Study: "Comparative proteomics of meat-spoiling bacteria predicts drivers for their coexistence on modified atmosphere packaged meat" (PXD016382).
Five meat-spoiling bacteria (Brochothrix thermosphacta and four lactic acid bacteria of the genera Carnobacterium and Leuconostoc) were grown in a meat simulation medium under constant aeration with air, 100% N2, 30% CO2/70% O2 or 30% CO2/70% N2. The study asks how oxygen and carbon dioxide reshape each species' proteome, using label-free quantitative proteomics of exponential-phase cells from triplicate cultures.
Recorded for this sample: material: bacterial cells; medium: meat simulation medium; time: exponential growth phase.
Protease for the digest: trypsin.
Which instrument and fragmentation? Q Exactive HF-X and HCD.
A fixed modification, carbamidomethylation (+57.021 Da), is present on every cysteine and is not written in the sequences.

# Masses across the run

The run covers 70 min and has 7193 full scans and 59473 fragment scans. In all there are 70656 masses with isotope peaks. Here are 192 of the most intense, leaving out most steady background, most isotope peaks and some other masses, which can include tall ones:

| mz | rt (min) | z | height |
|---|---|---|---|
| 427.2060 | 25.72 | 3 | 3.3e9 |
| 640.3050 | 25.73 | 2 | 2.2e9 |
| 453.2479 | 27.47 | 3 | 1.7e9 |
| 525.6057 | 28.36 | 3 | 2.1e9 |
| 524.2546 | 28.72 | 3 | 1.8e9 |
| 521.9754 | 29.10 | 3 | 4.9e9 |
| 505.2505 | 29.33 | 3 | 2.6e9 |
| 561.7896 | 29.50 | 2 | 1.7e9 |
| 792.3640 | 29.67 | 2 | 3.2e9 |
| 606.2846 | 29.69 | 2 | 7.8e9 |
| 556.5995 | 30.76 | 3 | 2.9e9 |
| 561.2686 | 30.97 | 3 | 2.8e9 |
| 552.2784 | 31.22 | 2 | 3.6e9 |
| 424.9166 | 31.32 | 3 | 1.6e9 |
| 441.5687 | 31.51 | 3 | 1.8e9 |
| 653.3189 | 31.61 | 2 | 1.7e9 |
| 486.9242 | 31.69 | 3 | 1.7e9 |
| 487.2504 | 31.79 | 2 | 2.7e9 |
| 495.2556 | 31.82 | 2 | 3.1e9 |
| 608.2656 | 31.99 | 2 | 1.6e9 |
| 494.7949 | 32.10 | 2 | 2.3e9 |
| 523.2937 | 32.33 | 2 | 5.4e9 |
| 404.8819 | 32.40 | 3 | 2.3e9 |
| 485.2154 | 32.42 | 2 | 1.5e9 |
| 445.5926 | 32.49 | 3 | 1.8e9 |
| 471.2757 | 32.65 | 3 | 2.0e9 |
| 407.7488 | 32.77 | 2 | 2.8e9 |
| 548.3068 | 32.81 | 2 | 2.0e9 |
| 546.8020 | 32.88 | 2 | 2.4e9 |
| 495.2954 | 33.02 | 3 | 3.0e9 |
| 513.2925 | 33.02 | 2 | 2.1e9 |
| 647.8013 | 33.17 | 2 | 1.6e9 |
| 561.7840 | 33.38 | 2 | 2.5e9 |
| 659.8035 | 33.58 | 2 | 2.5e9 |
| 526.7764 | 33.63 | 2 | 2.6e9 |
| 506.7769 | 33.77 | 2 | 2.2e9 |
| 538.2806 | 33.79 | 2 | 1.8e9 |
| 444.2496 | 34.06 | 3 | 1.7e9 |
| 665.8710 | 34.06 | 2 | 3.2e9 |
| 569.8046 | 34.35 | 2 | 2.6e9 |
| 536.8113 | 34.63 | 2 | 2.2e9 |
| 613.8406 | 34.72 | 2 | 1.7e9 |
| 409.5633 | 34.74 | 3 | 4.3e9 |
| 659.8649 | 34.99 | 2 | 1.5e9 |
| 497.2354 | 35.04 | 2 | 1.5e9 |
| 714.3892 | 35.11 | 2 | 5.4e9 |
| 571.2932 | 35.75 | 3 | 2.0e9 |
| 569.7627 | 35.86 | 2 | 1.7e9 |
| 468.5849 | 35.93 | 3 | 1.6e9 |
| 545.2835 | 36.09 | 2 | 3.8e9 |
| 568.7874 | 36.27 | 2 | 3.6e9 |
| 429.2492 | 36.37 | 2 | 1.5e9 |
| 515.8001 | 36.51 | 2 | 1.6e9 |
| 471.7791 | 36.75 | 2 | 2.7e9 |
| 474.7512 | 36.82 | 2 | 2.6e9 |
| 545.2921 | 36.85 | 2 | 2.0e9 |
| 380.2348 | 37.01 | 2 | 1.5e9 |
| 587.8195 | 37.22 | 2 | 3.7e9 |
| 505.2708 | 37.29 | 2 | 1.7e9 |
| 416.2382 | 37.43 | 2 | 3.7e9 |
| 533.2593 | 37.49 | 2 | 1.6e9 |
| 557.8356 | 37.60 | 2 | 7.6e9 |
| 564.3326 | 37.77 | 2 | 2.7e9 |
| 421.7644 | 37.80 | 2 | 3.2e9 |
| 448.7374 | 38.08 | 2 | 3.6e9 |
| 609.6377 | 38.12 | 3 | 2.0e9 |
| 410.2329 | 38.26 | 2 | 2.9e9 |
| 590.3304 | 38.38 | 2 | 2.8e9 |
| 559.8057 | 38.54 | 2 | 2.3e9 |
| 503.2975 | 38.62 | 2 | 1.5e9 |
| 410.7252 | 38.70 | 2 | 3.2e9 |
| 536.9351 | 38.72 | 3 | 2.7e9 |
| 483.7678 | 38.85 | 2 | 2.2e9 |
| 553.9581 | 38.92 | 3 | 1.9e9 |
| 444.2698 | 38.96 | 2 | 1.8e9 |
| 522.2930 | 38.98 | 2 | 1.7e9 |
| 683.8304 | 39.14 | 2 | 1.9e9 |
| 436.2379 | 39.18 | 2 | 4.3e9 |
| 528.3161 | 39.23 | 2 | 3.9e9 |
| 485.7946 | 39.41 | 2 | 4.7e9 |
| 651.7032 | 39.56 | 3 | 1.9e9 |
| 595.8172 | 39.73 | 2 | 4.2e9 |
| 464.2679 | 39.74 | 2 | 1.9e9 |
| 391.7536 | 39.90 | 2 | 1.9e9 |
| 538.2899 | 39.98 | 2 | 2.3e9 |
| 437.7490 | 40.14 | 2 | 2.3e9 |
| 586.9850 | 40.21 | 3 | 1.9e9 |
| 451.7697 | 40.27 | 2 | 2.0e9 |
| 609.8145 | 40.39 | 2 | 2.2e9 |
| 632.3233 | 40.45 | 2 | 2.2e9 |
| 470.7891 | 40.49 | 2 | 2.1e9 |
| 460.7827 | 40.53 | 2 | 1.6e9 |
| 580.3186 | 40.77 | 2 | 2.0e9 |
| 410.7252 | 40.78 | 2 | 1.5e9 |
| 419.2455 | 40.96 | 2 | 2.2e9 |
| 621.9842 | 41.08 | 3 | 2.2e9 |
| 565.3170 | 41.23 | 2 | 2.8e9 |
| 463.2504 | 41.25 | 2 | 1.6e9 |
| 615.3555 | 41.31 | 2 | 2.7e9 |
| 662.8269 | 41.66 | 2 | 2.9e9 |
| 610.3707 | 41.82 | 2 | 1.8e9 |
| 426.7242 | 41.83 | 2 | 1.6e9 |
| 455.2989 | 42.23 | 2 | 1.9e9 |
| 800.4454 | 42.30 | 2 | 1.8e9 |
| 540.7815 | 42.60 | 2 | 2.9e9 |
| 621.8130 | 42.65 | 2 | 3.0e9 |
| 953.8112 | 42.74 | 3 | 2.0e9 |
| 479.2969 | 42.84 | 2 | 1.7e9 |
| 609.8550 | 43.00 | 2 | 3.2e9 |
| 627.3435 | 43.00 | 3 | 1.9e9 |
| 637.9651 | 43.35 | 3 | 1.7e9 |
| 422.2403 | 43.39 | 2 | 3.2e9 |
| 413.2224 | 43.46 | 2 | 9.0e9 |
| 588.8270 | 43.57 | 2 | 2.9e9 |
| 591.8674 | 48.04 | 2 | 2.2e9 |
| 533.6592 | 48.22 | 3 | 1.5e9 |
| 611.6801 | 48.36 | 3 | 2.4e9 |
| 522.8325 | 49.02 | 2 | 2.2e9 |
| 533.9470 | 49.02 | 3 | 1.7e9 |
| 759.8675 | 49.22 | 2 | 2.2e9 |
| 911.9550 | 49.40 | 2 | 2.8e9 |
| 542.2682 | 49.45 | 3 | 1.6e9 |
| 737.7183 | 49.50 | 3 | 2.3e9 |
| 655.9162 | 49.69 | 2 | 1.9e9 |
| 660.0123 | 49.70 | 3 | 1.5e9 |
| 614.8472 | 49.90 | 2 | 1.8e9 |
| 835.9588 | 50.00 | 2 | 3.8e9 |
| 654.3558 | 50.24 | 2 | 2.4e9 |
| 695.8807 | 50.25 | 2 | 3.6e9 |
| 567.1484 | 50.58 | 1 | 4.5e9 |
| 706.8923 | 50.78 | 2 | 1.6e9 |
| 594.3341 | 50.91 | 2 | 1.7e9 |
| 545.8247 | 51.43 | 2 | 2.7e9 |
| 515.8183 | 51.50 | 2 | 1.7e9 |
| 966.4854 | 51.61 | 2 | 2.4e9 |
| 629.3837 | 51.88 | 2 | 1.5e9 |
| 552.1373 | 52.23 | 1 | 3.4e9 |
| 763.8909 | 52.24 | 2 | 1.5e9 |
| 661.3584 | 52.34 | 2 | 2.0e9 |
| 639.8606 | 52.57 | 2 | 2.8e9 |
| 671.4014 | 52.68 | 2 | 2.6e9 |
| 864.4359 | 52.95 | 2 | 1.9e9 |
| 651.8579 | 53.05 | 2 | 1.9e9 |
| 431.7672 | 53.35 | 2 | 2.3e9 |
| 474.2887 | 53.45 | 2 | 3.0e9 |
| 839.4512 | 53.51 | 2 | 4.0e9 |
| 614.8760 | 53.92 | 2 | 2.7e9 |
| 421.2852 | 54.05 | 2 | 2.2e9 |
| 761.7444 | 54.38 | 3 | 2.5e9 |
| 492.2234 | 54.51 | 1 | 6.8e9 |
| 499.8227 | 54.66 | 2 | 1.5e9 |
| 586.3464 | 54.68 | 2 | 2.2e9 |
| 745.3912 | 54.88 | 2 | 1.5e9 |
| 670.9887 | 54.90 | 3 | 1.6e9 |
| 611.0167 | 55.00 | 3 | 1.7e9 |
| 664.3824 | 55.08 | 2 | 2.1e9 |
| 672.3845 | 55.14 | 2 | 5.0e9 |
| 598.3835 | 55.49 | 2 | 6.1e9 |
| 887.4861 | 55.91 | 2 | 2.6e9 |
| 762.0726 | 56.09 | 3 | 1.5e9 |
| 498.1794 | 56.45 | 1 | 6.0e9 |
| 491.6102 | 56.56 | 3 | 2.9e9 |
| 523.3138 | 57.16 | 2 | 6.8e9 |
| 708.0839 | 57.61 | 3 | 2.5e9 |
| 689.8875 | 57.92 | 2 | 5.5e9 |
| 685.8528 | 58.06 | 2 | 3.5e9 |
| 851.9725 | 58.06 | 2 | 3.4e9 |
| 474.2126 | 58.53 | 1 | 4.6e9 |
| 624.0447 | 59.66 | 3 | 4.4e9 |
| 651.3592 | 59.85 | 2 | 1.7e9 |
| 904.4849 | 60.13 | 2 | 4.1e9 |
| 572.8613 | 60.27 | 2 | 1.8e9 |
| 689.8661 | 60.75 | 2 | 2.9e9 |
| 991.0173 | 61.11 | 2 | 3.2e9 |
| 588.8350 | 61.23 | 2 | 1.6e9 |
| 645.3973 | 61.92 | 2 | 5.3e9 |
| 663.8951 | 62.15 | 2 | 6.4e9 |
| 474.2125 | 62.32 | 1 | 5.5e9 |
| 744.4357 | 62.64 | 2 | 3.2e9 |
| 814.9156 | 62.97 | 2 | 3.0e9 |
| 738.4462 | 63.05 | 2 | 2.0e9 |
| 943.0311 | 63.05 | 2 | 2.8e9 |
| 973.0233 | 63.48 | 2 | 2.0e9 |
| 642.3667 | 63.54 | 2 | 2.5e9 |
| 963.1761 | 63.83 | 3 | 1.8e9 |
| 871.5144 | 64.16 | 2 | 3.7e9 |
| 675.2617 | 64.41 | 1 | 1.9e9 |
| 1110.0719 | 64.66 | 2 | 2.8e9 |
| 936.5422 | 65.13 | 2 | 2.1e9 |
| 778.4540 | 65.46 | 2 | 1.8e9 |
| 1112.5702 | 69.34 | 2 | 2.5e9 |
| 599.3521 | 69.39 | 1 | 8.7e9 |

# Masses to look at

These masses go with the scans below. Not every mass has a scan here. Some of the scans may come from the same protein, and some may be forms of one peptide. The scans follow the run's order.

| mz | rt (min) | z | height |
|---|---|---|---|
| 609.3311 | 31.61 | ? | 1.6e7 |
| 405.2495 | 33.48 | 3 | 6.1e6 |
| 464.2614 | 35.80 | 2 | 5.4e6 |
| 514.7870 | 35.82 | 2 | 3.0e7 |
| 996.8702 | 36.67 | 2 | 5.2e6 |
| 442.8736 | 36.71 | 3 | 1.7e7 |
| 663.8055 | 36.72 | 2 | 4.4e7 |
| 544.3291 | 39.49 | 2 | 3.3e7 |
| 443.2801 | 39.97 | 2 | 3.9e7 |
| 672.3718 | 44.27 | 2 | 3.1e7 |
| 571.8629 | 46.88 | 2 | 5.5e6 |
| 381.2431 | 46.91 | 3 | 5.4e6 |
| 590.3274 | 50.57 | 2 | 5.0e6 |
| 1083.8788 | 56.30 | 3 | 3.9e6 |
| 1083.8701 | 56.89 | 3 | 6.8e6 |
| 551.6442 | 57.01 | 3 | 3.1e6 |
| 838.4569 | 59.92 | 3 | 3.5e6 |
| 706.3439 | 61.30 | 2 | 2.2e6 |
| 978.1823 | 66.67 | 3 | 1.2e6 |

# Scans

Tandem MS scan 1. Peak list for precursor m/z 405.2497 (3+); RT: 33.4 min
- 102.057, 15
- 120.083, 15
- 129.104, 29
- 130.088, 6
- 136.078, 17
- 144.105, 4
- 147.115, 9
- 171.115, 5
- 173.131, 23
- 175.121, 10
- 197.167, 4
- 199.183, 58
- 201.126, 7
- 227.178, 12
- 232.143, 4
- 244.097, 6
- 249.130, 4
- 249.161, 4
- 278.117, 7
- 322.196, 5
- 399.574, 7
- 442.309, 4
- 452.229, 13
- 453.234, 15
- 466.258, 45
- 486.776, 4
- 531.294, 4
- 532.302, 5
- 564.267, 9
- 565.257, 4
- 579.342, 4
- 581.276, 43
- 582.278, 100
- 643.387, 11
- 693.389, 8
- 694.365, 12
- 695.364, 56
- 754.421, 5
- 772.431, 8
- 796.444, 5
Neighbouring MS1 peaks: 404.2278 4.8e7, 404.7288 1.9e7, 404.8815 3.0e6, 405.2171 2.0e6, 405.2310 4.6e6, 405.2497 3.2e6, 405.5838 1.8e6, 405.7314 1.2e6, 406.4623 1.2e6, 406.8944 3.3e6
Proposed peptide: not identified

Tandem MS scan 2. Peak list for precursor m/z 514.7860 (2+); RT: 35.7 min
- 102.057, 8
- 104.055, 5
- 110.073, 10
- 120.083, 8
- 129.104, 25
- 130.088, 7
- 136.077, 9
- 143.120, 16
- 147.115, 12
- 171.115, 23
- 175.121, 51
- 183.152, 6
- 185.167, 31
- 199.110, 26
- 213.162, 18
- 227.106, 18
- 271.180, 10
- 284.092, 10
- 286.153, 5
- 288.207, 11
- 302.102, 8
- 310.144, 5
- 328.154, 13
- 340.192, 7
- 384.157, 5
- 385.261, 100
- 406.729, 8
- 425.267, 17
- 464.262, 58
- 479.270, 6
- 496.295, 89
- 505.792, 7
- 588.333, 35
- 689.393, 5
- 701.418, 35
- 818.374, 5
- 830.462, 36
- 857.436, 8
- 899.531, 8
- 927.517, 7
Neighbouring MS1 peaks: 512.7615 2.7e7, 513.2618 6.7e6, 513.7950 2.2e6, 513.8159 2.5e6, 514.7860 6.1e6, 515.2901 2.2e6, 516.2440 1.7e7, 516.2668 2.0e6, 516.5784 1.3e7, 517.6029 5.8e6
Proposed peptide: TPELYHIR
Confidence in the match: 0.99
Competing matches: none close
Annotation:
- 102.057, 8 = imm E
- 104.055, 5 = unknown
- 110.073, 10 = imm H
- 120.083, 8 = unknown
- 129.104, 25 = unknown
- 130.088, 7 = unknown
- 136.077, 9 = imm Y
- 143.120, 16 = unknown
- 147.115, 12 = unknown
- 171.115, 23 = a2
- 175.121, 51 = y1
- 183.152, 6 = unknown
- 185.167, 31 = unknown
- 199.110, 26 = b2
- 213.162, 18 = unknown
- 227.106, 18 = int PE
- 271.180, 10 = y2-NH3
- 284.092, 10 = unknown
- 286.153, 5 = y4-NH3(2+)
- 288.207, 11 = y2
- 302.102, 8 = unknown
- 310.144, 5 = b3-H2O
- 328.154, 13 = b3
- 340.192, 7 = int PEL
- 384.157, 5 = unknown
- 385.261, 100 = unknown
- 406.729, 8 = y6-H2O(2+)
- 425.267, 17 = y3
- 464.262, 58 = y7(2+)
- 479.270, 6 = unknown
- 496.295, 89 = unknown
- 505.792, 7 = unknown
- 588.333, 35 = y4
- 689.393, 5 = unknown
- 701.418, 35 = y5
- 818.374, 5 = unknown
- 830.462, 36 = y6
- 857.436, 8 = unknown
- 899.531, 8 = unknown
- 927.517, 7 = y7

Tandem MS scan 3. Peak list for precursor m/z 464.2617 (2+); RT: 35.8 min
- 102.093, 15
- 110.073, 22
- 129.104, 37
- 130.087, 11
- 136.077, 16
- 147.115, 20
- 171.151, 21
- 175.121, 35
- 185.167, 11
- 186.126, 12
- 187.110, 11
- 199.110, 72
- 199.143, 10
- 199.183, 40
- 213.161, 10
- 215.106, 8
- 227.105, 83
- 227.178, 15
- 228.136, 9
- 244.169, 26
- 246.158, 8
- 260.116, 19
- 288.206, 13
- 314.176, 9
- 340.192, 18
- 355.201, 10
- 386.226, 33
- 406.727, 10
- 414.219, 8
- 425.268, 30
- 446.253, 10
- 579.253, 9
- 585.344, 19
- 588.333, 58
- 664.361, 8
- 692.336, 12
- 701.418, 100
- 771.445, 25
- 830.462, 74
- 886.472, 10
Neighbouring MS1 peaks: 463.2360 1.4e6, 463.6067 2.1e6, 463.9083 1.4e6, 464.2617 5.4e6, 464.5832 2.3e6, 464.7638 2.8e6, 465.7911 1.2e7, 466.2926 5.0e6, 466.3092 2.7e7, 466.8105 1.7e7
Against scan 2, this peptide measures about 101.05 Da lighter. The peaks in common include that scan's y1, y2, y3, y4, y5 and y6. Shifted by that mass: scan 2's b3 to 227.105 (b2 here).
Proposed peptide: PELYHIR
Confidence in the match: 0.99
Competing matches: none close
Annotation:
- 102.093, 15 = unknown
- 110.073, 22 = imm H
- 129.104, 37 = unknown
- 130.087, 11 = unknown
- 136.077, 16 = imm Y
- 147.115, 20 = unknown
- 171.151, 21 = unknown
- 175.121, 35 = y1
- 185.167, 11 = unknown
- 186.126, 12 = unknown
- 187.110, 11 = unknown
- 199.110, 72 = a2
- 199.143, 10 = unknown
- 199.183, 40 = unknown
- 213.161, 10 = unknown
- 215.106, 8 = unknown
- 227.105, 83 = b2
- 227.178, 15 = unknown
- 228.136, 9 = unknown
- 244.169, 26 = unknown
- 246.158, 8 = unknown
- 260.116, 19 = unknown
- 288.206, 13 = y2
- 314.176, 9 = unknown
- 340.192, 18 = b3
- 355.201, 10 = unknown
- 386.226, 33 = unknown
- 406.727, 10 = y6-H2O(2+)
- 414.219, 8 = int LYH
- 425.268, 30 = y3
- 446.253, 10 = unknown
- 579.253, 9 = unknown
- 585.344, 19 = unknown
- 588.333, 58 = y4
- 664.361, 8 = unknown
- 692.336, 12 = unknown
- 701.418, 100 = y5
- 771.445, 25 = unknown
- 830.462, 74 = y6
- 886.472, 10 = unknown

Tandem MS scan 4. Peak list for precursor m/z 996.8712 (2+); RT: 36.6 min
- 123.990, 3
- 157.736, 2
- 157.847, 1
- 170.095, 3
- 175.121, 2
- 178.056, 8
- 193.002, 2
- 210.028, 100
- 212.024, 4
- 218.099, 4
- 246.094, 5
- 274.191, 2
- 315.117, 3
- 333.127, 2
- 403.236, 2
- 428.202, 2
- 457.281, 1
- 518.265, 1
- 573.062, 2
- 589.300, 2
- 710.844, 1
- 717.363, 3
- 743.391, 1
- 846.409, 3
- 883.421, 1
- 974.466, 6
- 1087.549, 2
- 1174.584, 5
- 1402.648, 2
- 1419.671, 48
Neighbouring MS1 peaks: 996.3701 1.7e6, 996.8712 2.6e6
Proposed peptide: unknown

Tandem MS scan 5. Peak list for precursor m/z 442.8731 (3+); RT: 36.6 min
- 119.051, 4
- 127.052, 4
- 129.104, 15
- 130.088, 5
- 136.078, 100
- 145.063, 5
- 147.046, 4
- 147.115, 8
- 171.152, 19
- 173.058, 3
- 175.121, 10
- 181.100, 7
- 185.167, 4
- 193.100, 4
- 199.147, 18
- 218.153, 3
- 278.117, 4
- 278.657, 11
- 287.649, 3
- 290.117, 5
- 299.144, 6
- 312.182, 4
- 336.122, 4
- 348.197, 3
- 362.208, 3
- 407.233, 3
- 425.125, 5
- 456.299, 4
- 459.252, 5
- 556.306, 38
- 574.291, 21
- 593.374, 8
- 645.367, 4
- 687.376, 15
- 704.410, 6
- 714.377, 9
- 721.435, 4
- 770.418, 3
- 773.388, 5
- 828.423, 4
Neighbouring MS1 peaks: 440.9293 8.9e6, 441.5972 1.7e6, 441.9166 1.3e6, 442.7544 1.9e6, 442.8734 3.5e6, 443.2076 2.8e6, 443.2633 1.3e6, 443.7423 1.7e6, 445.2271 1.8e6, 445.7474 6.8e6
Proposed peptide: DGYYNGTPFHR
Confidence in the match: 0.99
Competing matches: none close
Annotation:
- 119.051, 4 = unknown
- 127.052, 4 = unknown
- 129.104, 15 = unknown
- 130.088, 5 = unknown
- 136.078, 100 = imm Y
- 145.063, 5 = a2
- 147.046, 4 = unknown
- 147.115, 8 = unknown
- 171.152, 19 = unknown
- 173.058, 3 = b2
- 175.121, 10 = y1
- 181.100, 7 = unknown
- 185.167, 4 = unknown
- 193.100, 4 = unknown
- 199.147, 18 = unknown
- 218.153, 3 = unknown
- 278.117, 4 = int YN
- 278.657, 11 = y4(2+)
- 287.649, 3 = unknown
- 290.117, 5 = unknown
- 299.144, 6 = unknown
- 312.182, 4 = y2
- 336.122, 4 = b3
- 348.197, 3 = unknown
- 362.208, 3 = unknown
- 407.233, 3 = unknown
- 425.125, 5 = unknown
- 456.299, 4 = unknown
- 459.252, 5 = y3
- 556.306, 38 = y4
- 574.291, 21 = unknown
- 593.374, 8 = unknown
- 645.367, 4 = unknown
- 687.376, 15 = unknown
- 704.410, 6 = unknown
- 714.377, 9 = y6
- 721.435, 4 = unknown
- 770.418, 3 = unknown
- 773.388, 5 = unknown
- 828.423, 4 = y7

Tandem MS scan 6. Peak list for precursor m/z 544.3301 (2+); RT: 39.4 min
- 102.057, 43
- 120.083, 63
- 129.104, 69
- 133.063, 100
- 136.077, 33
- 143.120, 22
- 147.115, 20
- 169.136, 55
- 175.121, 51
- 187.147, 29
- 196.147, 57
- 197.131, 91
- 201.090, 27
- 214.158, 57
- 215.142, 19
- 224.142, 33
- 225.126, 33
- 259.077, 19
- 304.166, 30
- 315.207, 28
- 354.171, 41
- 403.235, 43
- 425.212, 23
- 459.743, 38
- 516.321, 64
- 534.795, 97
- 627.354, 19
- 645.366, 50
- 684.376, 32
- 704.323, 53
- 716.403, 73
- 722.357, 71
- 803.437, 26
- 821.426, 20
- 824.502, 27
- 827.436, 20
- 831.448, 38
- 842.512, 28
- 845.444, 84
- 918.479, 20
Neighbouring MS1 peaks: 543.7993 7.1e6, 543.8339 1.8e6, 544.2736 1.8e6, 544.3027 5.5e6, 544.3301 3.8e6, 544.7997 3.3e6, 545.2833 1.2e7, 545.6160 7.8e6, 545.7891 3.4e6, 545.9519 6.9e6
Proposed peptide: KILVSAETIN
Confidence in the match: 0.60
Competing matches: none close
Annotation:
- 102.057, 43 = unknown
- 120.083, 63 = unknown
- 129.104, 69 = unknown
- 133.063, 100 = y1
- 136.077, 33 = unknown
- 143.120, 22 = unknown
- 147.115, 20 = unknown
- 169.136, 55 = unknown
- 175.121, 51 = unknown
- 187.147, 29 = unknown
- 196.147, 57 = unknown
- 197.131, 91 = unknown
- 201.090, 27 = unknown
- 214.158, 57 = unknown
- 215.142, 19 = unknown
- 224.142, 33 = unknown
- 225.126, 33 = unknown
- 259.077, 19 = unknown
- 304.166, 30 = unknown
- 315.207, 28 = unknown
- 354.171, 41 = unknown
- 403.235, 43 = unknown
- 425.212, 23 = unknown
- 459.743, 38 = unknown
- 516.321, 64 = unknown
- 534.795, 97 = unknown
- 627.354, 19 = unknown
- 645.366, 50 = unknown
- 684.376, 32 = unknown
- 704.323, 53 = unknown
- 716.403, 73 = unknown
- 722.357, 71 = unknown
- 803.437, 26 = unknown
- 821.426, 20 = unknown
- 824.502, 27 = b8-H2O
- 827.436, 20 = unknown
- 831.448, 38 = unknown
- 842.512, 28 = b8
- 845.444, 84 = unknown
- 918.479, 20 = unknown

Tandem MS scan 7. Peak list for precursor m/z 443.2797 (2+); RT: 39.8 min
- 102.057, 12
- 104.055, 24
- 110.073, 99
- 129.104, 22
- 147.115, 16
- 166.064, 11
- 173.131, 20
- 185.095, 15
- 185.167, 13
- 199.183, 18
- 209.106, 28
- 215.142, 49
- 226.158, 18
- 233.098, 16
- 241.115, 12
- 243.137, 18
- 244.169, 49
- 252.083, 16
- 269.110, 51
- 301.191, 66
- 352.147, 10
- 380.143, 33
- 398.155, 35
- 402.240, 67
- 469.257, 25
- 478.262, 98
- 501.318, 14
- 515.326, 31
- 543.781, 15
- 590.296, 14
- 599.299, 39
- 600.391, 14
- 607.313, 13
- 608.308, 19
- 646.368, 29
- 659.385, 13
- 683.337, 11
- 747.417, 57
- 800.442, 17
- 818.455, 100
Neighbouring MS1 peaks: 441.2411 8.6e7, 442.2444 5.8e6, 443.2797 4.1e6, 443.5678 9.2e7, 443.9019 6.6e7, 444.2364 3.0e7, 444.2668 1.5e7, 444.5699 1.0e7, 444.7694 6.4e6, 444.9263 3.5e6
Proposed peptide: LLEKSAPK
Confidence in the match: 0.45
Competing matches: none close
Annotation:
- 102.057, 12 = unknown
- 104.055, 24 = unknown
- 110.073, 99 = unknown
- 129.104, 22 = unknown
- 147.115, 16 = y1
- 166.064, 11 = unknown
- 173.131, 20 = unknown
- 185.095, 15 = unknown
- 185.167, 13 = unknown
- 199.183, 18 = a2
- 209.106, 28 = unknown
- 215.142, 49 = unknown
- 226.158, 18 = unknown
- 233.098, 16 = unknown
- 241.115, 12 = unknown
- 243.137, 18 = unknown
- 244.169, 49 = y2
- 252.083, 16 = unknown
- 269.110, 51 = unknown
- 301.191, 66 = unknown
- 352.147, 10 = unknown
- 380.143, 33 = unknown
- 398.155, 35 = unknown
- 402.240, 67 = y4
- 469.257, 25 = unknown
- 478.262, 98 = unknown
- 501.318, 14 = unknown
- 515.326, 31 = unknown
- 543.781, 15 = unknown
- 590.296, 14 = unknown
- 599.299, 39 = unknown
- 600.391, 14 = unknown
- 607.313, 13 = unknown
- 608.308, 19 = unknown
- 646.368, 29 = unknown
- 659.385, 13 = y6
- 683.337, 11 = unknown
- 747.417, 57 = unknown
- 800.442, 17 = unknown
- 818.455, 100 = unknown

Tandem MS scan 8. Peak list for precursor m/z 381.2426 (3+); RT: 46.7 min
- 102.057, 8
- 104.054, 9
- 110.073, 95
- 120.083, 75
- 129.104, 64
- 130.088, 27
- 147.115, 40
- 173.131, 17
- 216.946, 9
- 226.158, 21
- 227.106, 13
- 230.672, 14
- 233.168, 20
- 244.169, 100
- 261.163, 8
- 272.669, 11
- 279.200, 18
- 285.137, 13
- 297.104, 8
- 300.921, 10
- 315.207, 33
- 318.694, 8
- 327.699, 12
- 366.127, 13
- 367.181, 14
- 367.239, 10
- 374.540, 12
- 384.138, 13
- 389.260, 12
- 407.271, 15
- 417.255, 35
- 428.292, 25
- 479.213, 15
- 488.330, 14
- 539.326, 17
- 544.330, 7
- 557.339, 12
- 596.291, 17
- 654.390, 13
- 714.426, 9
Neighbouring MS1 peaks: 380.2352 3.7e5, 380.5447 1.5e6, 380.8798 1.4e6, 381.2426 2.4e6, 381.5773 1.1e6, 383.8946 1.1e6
Proposed peptide: VKLFPELAPK
Confidence in the match: 0.99
Competing matches: none close
Annotation:
- 102.057, 8 = imm E
- 104.054, 9 = unknown
- 110.073, 95 = unknown
- 120.083, 75 = imm F
- 129.104, 64 = y1-H2O
- 130.088, 27 = y1-NH3
- 147.115, 40 = y1
- 173.131, 17 = unknown
- 216.946, 9 = unknown
- 226.158, 21 = y2-H2O
- 227.106, 13 = int PE
- 230.672, 14 = unknown
- 233.168, 20 = int LF-CO
- 244.169, 100 = y2
- 261.163, 8 = int LF
- 272.669, 11 = unknown
- 279.200, 18 = unknown
- 285.137, 13 = unknown
- 297.104, 8 = unknown
- 300.921, 10 = unknown
- 315.207, 33 = y3
- 318.694, 8 = y6-H2O(2+)
- 327.699, 12 = y6(2+)
- 366.127, 13 = unknown
- 367.181, 14 = unknown
- 367.239, 10 = unknown
- 374.540, 12 = unknown
- 384.138, 13 = unknown
- 389.260, 12 = int KLF
- 407.271, 15 = unknown
- 417.255, 35 = unknown
- 428.292, 25 = y4
- 479.213, 15 = unknown
- 488.330, 14 = b4
- 539.326, 17 = y5-H2O
- 544.330, 7 = unknown
- 557.339, 12 = y5
- 596.291, 17 = unknown
- 654.390, 13 = y6
- 714.426, 9 = b6

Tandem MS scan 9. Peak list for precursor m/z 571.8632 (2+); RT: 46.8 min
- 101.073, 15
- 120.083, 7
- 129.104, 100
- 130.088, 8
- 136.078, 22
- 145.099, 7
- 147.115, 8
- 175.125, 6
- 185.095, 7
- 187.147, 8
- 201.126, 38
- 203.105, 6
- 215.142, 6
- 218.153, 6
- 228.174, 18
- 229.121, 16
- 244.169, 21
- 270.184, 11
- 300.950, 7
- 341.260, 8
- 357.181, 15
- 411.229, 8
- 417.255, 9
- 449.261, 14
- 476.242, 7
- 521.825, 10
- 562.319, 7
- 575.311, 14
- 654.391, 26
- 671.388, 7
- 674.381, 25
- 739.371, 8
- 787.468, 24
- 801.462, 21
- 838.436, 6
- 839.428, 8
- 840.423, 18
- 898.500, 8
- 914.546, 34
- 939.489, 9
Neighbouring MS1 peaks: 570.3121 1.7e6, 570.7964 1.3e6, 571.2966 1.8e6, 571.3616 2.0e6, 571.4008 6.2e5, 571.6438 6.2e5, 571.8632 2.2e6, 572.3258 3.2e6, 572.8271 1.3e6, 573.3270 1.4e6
Proposed peptide: VKLFPELAPK isolated at M+1
Confidence in the match: 0.99
Competing matches: none close
Annotation:
- 101.073, 15 = unknown
- 120.083, 7 = imm F
- 129.104, 100 = y1-H2O
- 130.088, 8 = y1-NH3
- 136.078, 22 = unknown
- 145.099, 7 = unknown
- 147.115, 8 = y1
- 175.125, 6 = unknown
- 185.095, 7 = unknown
- 187.147, 8 = unknown
- 201.126, 38 = unknown
- 203.105, 6 = unknown
- 215.142, 6 = unknown
- 218.153, 6 = unknown
- 228.174, 18 = b2
- 229.121, 16 = unknown
- 244.169, 21 = y2
- 270.184, 11 = unknown
- 300.950, 7 = unknown
- 341.260, 8 = b3
- 357.181, 15 = unknown
- 411.229, 8 = int PELA
- 417.255, 9 = unknown
- 449.261, 14 = y8-NH3(2+)
- 476.242, 7 = unknown
- 521.825, 10 = y9(2+)
- 562.319, 7 = unknown
- 575.311, 14 = unknown
- 654.391, 26 = y6
- 671.388, 7 = unknown
- 674.381, 25 = unknown
- 739.371, 8 = unknown
- 787.468, 24 = unknown
- 801.462, 21 = y7
- 838.436, 6 = unknown
- 839.428, 8 = unknown
- 840.423, 18 = unknown
- 898.500, 8 = unknown
- 914.546, 34 = y8
- 939.489, 9 = unknown

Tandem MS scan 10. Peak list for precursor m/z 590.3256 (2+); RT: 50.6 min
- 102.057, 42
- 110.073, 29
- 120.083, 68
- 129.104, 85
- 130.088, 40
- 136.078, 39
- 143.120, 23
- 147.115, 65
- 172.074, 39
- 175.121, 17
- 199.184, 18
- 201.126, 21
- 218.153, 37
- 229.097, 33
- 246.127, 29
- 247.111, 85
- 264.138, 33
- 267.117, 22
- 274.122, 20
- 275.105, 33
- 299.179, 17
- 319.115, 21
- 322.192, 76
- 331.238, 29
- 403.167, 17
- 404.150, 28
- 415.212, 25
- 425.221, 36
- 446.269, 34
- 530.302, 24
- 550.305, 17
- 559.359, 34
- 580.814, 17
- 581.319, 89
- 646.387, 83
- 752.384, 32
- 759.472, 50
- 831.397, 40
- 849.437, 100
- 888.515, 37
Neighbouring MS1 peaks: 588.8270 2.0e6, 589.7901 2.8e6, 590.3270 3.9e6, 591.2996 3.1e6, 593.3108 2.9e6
Proposed peptide: QYELSLDLAK
Confidence in the match: 0.99
Competing matches: none close
Annotation:
- 102.057, 42 = imm E
- 110.073, 29 = unknown
- 120.083, 68 = unknown
- 129.104, 85 = y1-H2O
- 130.088, 40 = y1-NH3
- 136.078, 39 = imm Y
- 143.120, 23 = unknown
- 147.115, 65 = y1
- 172.074, 39 = unknown
- 175.121, 17 = unknown
- 199.184, 18 = unknown
- 201.126, 21 = y2-NH3
- 218.153, 37 = y2
- 229.097, 33 = unknown
- 246.127, 29 = unknown
- 247.111, 85 = unknown
- 264.138, 33 = a2
- 267.117, 22 = unknown
- 274.122, 20 = b2-H2O
- 275.105, 33 = b2-NH3
- 299.179, 17 = unknown
- 319.115, 21 = unknown
- 322.192, 76 = unknown
- 331.238, 29 = y3
- 403.167, 17 = b3-H2O
- 404.150, 28 = b3-NH3
- 415.212, 25 = unknown
- 425.221, 36 = unknown
- 446.269, 34 = y4
- 530.302, 24 = unknown
- 550.305, 17 = unknown
- 559.359, 34 = unknown
- 580.814, 17 = unknown
- 581.319, 89 = precursor-H2O(2+)
- 646.387, 83 = y6
- 752.384, 32 = unknown
- 759.472, 50 = y7
- 831.397, 40 = b7-H2O
- 849.437, 100 = unknown
- 888.515, 37 = y8

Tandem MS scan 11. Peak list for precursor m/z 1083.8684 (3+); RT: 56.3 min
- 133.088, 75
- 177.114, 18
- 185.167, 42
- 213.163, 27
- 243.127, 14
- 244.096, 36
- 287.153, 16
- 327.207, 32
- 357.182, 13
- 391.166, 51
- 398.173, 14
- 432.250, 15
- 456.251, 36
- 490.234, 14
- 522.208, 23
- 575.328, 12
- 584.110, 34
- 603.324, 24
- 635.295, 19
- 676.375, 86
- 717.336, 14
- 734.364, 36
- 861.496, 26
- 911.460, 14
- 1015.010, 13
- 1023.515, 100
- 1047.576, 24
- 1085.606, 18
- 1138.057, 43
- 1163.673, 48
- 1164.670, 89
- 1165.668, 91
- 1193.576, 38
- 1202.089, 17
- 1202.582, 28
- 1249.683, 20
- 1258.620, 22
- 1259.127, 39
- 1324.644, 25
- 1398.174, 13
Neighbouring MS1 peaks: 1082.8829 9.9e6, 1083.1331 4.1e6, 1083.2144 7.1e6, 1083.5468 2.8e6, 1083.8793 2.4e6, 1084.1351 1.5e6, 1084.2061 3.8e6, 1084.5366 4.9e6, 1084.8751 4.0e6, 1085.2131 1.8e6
Proposed peptide: VINEFMIQGGDPQGN(deam)GTGGESIWGKPFGVEK
Confidence in the match: 0.75
Competing matches: none close
Annotation:
- 133.088, 75 = unknown
- 177.114, 18 = unknown
- 185.167, 42 = a2
- 213.163, 27 = b2
- 243.127, 14 = unknown
- 244.096, 36 = int GGE
- 287.153, 16 = unknown
- 327.207, 32 = b3
- 357.182, 13 = int INE
- 391.166, 51 = int NEF
- 398.173, 14 = int GDPQ
- 432.250, 15 = y4
- 456.251, 36 = b4
- 490.234, 14 = unknown
- 522.208, 23 = int NEFM
- 575.328, 12 = a5
- 584.110, 34 = unknown
- 603.324, 24 = b5
- 635.295, 19 = unknown
- 676.375, 86 = y6
- 717.336, 14 = b6-NH3
- 734.364, 36 = b6
- 861.496, 26 = y8
- 911.460, 14 = unknown
- 1015.010, 13 = y20-NH3(2+)
- 1023.515, 100 = y20(2+)
- 1047.576, 24 = y9
- 1085.606, 18 = unknown
- 1138.057, 43 = y23(2+)
- 1163.673, 48 = unknown
- 1164.670, 89 = unknown
- 1165.668, 91 = unknown
- 1193.576, 38 = y24-NH3(2+)
- 1202.089, 17 = y24(2+)
- 1202.582, 28 = y24(2+) iso1
- 1249.683, 20 = unknown
- 1258.620, 22 = y25(2+)
- 1259.127, 39 = y25(2+) iso1
- 1324.644, 25 = unknown
- 1398.174, 13 = unknown

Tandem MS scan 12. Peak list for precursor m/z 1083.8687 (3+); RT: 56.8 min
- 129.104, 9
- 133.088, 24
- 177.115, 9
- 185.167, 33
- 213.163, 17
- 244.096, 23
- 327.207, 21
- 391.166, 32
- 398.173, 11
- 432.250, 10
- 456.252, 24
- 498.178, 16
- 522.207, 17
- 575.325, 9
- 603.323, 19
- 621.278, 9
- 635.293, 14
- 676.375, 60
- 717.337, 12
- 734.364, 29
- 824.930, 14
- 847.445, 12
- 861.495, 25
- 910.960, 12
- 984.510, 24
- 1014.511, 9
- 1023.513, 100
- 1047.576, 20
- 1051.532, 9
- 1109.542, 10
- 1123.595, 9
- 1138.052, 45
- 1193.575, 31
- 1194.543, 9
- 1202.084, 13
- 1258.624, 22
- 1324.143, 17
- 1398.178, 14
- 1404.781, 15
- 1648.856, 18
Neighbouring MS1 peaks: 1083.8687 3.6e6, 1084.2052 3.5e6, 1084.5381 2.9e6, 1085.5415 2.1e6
Proposed peptide: VINEFMIQGGDPQGN(deam)GTGGESIWGKPFGVEK
Confidence in the match: 0.95
Competing matches: none close
Annotation:
- 129.104, 9 = y1-H2O
- 133.088, 24 = unknown
- 177.115, 9 = unknown
- 185.167, 33 = a2
- 213.163, 17 = b2
- 244.096, 23 = int NE
- 327.207, 21 = b3
- 391.166, 32 = int NEF
- 398.173, 11 = int GDPQ
- 432.250, 10 = y4
- 456.252, 24 = b4
- 498.178, 16 = unknown
- 522.207, 17 = int NEFM
- 575.325, 9 = a5
- 603.323, 19 = b5
- 621.278, 9 = unknown
- 635.293, 14 = unknown
- 676.375, 60 = y6
- 717.337, 12 = b6-NH3
- 734.364, 29 = b6
- 824.930, 14 = y16(2+)
- 847.445, 12 = b7
- 861.495, 25 = y8
- 910.960, 12 = y18(2+)
- 984.510, 24 = unknown
- 1014.511, 9 = unknown
- 1023.513, 100 = y20(2+)
- 1047.576, 20 = y9
- 1051.532, 9 = unknown
- 1109.542, 10 = y22(2+)
- 1123.595, 9 = unknown
- 1138.052, 45 = y23(2+)
- 1193.575, 31 = y24-NH3(2+)
- 1194.543, 9 = unknown
- 1202.084, 13 = y24(2+)
- 1258.624, 22 = y25(2+)
- 1324.143, 17 = y26(2+)
- 1398.178, 14 = unknown
- 1404.781, 15 = unknown
- 1648.856, 18 = y16

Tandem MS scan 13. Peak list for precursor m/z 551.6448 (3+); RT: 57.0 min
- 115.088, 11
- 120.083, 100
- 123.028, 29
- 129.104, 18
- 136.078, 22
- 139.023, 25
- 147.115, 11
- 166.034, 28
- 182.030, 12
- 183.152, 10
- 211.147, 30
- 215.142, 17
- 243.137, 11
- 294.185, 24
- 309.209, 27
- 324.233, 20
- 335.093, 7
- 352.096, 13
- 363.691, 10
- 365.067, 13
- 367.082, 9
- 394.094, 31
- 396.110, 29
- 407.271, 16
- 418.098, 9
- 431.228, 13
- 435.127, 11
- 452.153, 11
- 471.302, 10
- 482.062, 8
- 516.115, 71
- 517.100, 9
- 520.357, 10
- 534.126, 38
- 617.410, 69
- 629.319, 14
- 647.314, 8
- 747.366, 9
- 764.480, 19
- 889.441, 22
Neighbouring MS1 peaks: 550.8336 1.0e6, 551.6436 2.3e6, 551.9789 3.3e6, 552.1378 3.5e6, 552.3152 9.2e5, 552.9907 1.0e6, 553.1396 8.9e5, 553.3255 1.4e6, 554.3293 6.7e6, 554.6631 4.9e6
Proposed peptide: LEKEEPYFPLIFK
Confidence in the match: 0.99
Competing matches: none close
Annotation:
- 115.088, 11 = unknown
- 120.083, 100 = imm F
- 123.028, 29 = unknown
- 129.104, 18 = y1-H2O
- 136.078, 22 = imm Y
- 139.023, 25 = unknown
- 147.115, 11 = y1
- 166.034, 28 = unknown
- 182.030, 12 = unknown
- 183.152, 10 = int PL-CO
- 211.147, 30 = int PL
- 215.142, 17 = a2
- 243.137, 11 = b2
- 294.185, 24 = y2
- 309.209, 27 = y5(2+)
- 324.233, 20 = int PLI
- 335.093, 7 = unknown
- 352.096, 13 = unknown
- 363.691, 10 = b6(2+)
- 365.067, 13 = unknown
- 367.082, 9 = unknown
- 394.094, 31 = unknown
- 396.110, 29 = unknown
- 407.271, 16 = y3
- 418.098, 9 = unknown
- 431.228, 13 = unknown
- 435.127, 11 = unknown
- 452.153, 11 = unknown
- 471.302, 10 = int FPLI
- 482.062, 8 = unknown
- 516.115, 71 = unknown
- 517.100, 9 = unknown
- 520.357, 10 = y4
- 534.126, 38 = unknown
- 617.410, 69 = y5
- 629.319, 14 = b5
- 647.314, 8 = unknown
- 747.366, 9 = unknown
- 764.480, 19 = y6
- 889.441, 22 = b7

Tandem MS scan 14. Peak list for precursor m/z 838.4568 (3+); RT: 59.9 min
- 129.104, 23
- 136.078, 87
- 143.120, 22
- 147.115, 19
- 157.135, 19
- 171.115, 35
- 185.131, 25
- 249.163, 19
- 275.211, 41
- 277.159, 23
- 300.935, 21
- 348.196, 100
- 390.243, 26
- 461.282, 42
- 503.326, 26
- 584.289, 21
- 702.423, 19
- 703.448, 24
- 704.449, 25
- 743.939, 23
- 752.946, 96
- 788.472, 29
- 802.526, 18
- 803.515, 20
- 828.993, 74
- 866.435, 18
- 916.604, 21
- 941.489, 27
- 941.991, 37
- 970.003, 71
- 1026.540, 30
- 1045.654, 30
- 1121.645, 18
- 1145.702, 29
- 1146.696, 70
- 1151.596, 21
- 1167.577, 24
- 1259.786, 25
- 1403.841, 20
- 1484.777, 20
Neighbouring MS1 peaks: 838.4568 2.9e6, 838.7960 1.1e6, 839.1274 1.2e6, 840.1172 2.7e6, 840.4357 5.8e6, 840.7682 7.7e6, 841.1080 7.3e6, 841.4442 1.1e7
Proposed peptide: ALYLIGPSNVYGILDNGSNTFKR isolated at M+1
Confidence in the match: 0.90
Competing matches: none close
Annotation:
- 129.104, 23 = unknown
- 136.078, 87 = imm Y
- 143.120, 22 = unknown
- 147.115, 19 = unknown
- 157.135, 19 = a2
- 171.115, 35 = unknown
- 185.131, 25 = b2
- 249.163, 19 = unknown
- 275.211, 41 = unknown
- 277.159, 23 = unknown
- 300.935, 21 = unknown
- 348.196, 100 = b3
- 390.243, 26 = int LYL
- 461.282, 42 = b4
- 503.326, 26 = int LYLI
- 584.289, 21 = unknown
- 702.423, 19 = unknown
- 703.448, 24 = unknown
- 704.449, 25 = unknown
- 743.939, 23 = unknown
- 752.946, 96 = unknown
- 788.472, 29 = unknown
- 802.526, 18 = unknown
- 803.515, 20 = unknown
- 828.993, 74 = unknown
- 866.435, 18 = unknown
- 916.604, 21 = unknown
- 941.489, 27 = y17(2+)
- 941.991, 37 = y17(2+) iso1
- 970.003, 71 = y18(2+)
- 1026.540, 30 = y19(2+)
- 1045.654, 30 = unknown
- 1121.645, 18 = unknown
- 1145.702, 29 = unknown
- 1146.696, 70 = unknown
- 1151.596, 21 = y10
- 1167.577, 24 = unknown
- 1259.786, 25 = unknown
- 1403.841, 20 = unknown
- 1484.777, 20 = y13

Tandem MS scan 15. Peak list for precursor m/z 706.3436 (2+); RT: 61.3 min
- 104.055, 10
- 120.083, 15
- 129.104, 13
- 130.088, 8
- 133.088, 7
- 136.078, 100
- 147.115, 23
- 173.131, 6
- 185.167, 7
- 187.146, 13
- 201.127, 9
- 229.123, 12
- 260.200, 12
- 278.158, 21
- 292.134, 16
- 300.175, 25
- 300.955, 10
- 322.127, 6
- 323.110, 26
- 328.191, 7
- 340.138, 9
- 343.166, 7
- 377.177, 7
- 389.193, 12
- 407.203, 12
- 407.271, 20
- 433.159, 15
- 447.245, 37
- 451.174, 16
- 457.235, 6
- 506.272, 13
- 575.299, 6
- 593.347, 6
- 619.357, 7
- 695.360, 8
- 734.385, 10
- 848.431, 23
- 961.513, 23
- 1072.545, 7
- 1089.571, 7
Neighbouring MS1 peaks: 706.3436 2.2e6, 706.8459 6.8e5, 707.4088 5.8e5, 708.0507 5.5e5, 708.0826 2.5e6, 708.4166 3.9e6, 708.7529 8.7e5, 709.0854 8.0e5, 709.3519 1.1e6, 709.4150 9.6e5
Proposed peptide: (fo)-MYQLNDIVEMK
Confidence in the match: 0.85
Competing matches: none close
Annotation:
- 104.055, 10 = imm M
- 120.083, 15 = unknown
- 129.104, 13 = y1-H2O
- 130.088, 8 = y1-NH3
- 133.088, 7 = unknown
- 136.078, 100 = imm Y
- 147.115, 23 = y1
- 173.131, 6 = unknown
- 185.167, 7 = unknown
- 187.146, 13 = unknown
- 201.127, 9 = int DI-CO
- 229.123, 12 = int DI
- 260.200, 12 = unknown
- 278.158, 21 = y2
- 292.134, 16 = int YQ
- 300.175, 25 = unknown
- 300.955, 10 = unknown
- 322.127, 6 = unknown
- 323.110, 26 = b2
- 328.191, 7 = int DIV
- 340.138, 9 = unknown
- 343.166, 7 = int LND
- 377.177, 7 = unknown
- 389.193, 12 = y3-H2O
- 407.203, 12 = y3
- 407.271, 20 = unknown
- 433.159, 15 = b3-H2O
- 447.245, 37 = unknown
- 451.174, 16 = b3
- 457.235, 6 = int DIVE
- 506.272, 13 = y4
- 575.299, 6 = unknown
- 593.347, 6 = unknown
- 619.357, 7 = y5
- 695.360, 8 = unknown
- 734.385, 10 = y6
- 848.431, 23 = y7
- 961.513, 23 = y8
- 1072.545, 7 = y9-NH3
- 1089.571, 7 = y9

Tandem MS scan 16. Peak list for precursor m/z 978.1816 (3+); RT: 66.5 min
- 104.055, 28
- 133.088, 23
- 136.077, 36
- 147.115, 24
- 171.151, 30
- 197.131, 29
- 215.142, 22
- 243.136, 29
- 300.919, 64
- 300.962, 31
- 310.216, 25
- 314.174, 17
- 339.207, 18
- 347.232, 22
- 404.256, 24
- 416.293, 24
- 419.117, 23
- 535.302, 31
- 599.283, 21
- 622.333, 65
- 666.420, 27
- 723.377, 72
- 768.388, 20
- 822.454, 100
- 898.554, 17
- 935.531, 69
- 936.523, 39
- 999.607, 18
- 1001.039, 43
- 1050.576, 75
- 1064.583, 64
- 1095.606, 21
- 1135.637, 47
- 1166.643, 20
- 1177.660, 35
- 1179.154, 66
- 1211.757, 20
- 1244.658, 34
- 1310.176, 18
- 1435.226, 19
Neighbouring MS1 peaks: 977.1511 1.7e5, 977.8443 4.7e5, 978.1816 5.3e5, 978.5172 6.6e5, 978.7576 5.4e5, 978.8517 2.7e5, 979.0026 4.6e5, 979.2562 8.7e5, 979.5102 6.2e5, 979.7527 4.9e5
Proposed peptide: LTLPQLSNEVADNETELEIVTSMGSIK isolated at M+1
Confidence in the match: 0.95
Competing matches: none close
Annotation:
- 104.055, 28 = imm M
- 133.088, 23 = unknown
- 136.077, 36 = unknown
- 147.115, 24 = y1
- 171.151, 30 = unknown
- 197.131, 29 = b2-H2O
- 215.142, 22 = b2
- 243.136, 29 = int EL
- 300.919, 64 = unknown
- 300.962, 31 = unknown
- 310.216, 25 = b3-H2O
- 314.174, 17 = unknown
- 339.207, 18 = int LPQ
- 347.232, 22 = y3
- 404.256, 24 = y4
- 416.293, 24 = unknown
- 419.117, 23 = unknown
- 535.302, 31 = y5
- 599.283, 21 = unknown
- 622.333, 65 = y6
- 666.420, 27 = b6
- 723.377, 72 = y7
- 768.388, 20 = unknown
- 822.454, 100 = y8
- 898.554, 17 = unknown
- 935.531, 69 = y9
- 936.523, 39 = unknown
- 999.607, 18 = unknown
- 1001.039, 43 = unknown
- 1050.576, 75 = unknown
- 1064.583, 64 = y10
- 1095.606, 21 = b10
- 1135.637, 47 = unknown
- 1166.643, 20 = b11
- 1177.660, 35 = y11
- 1179.154, 66 = unknown
- 1211.757, 20 = unknown
- 1244.658, 34 = unknown
- 1310.176, 18 = unknown
- 1435.226, 19 = unknown

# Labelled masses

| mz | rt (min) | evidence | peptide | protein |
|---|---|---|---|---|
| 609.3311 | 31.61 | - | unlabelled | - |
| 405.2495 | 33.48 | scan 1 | unlabelled | - |
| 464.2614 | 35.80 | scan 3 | PELYHIR | Peptidyl-prolyl cis-trans isomerase (A0A5F0N0Q0) |
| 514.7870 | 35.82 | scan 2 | TPELYHIR | Peptidyl-prolyl cis-trans isomerase (A0A5F0N0Q0) |
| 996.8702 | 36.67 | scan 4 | unlabelled | - |
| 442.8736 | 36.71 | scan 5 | DGYYNGTPFHR | Peptidyl-prolyl cis-trans isomerase (A0A5F0N0Q0) |
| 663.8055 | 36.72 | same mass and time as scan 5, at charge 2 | DGYYNGTPFHR | Peptidyl-prolyl cis-trans isomerase (A0A5F0N0Q0) |
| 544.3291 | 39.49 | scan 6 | KILVSAETIN (uncertain) | DUF951 domain-containing protein (A0A2R8A433), if the peptide is right |
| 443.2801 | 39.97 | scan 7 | LLEKSAPK (only a guess) | Cna B-type domain-containing protein (A0AAW9K731), if the peptide is right |
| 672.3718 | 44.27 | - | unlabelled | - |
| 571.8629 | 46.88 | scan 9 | VKLFPELAPK isolated at M+1 | Peptidyl-prolyl cis-trans isomerase (A0A5F0N0Q0) |
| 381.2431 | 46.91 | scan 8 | VKLFPELAPK | Peptidyl-prolyl cis-trans isomerase (A0A5F0N0Q0) |
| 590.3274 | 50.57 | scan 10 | QYELSLDLAK | Mga helix-turn-helix domain-containing protein (A0A7Z8G5L5) |
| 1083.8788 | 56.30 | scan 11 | VINEFMIQGGDPQGN(deam)GTGGESIWGKPFGVEK (uncertain) | Peptidyl-prolyl cis-trans isomerase (A0A5F0N0Q0), if the peptide is right |
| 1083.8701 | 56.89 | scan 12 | VINEFMIQGGDPQGN(deam)GTGGESIWGKPFGVEK | Peptidyl-prolyl cis-trans isomerase (A0A5F0N0Q0) |
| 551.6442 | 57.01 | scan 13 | LEKEEPYFPLIFK | Mga helix-turn-helix domain-containing protein (A0A7Z8G5L5) |
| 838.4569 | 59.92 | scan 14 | ALYLIGPSNVYGILDNGSNTFKR isolated at M+1 | Mga helix-turn-helix domain-containing protein (A0A7Z8G5L5) |
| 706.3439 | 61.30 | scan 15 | (fo)-MYQLNDIVEMK | DUF951 domain-containing protein (A0A2R8A433) |
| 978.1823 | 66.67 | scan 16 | LTLPQLSNEVADNETELEIVTSMGSIK isolated at M+1 | Peptidyl-prolyl cis-trans isomerase (A0A5F0N0Q0) |

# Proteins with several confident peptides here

- Scans 2, 3, 5, 8, 9, 12 and 16: 6 peptides of Peptidyl-prolyl cis-trans isomerase (CKN69_07585, A0A5F0N0Q0). These scans cover residues 64-100 and 111-160 of its 259 residues. Scan 11 may belong here too.
- Scans 10, 13 and 14: 3 peptides of Mga helix-turn-helix domain-containing protein (CKN69_03345, A0A7Z8G5L5). These scans cover residues 146-155, 344-366 and 381-393 of its 502 residues.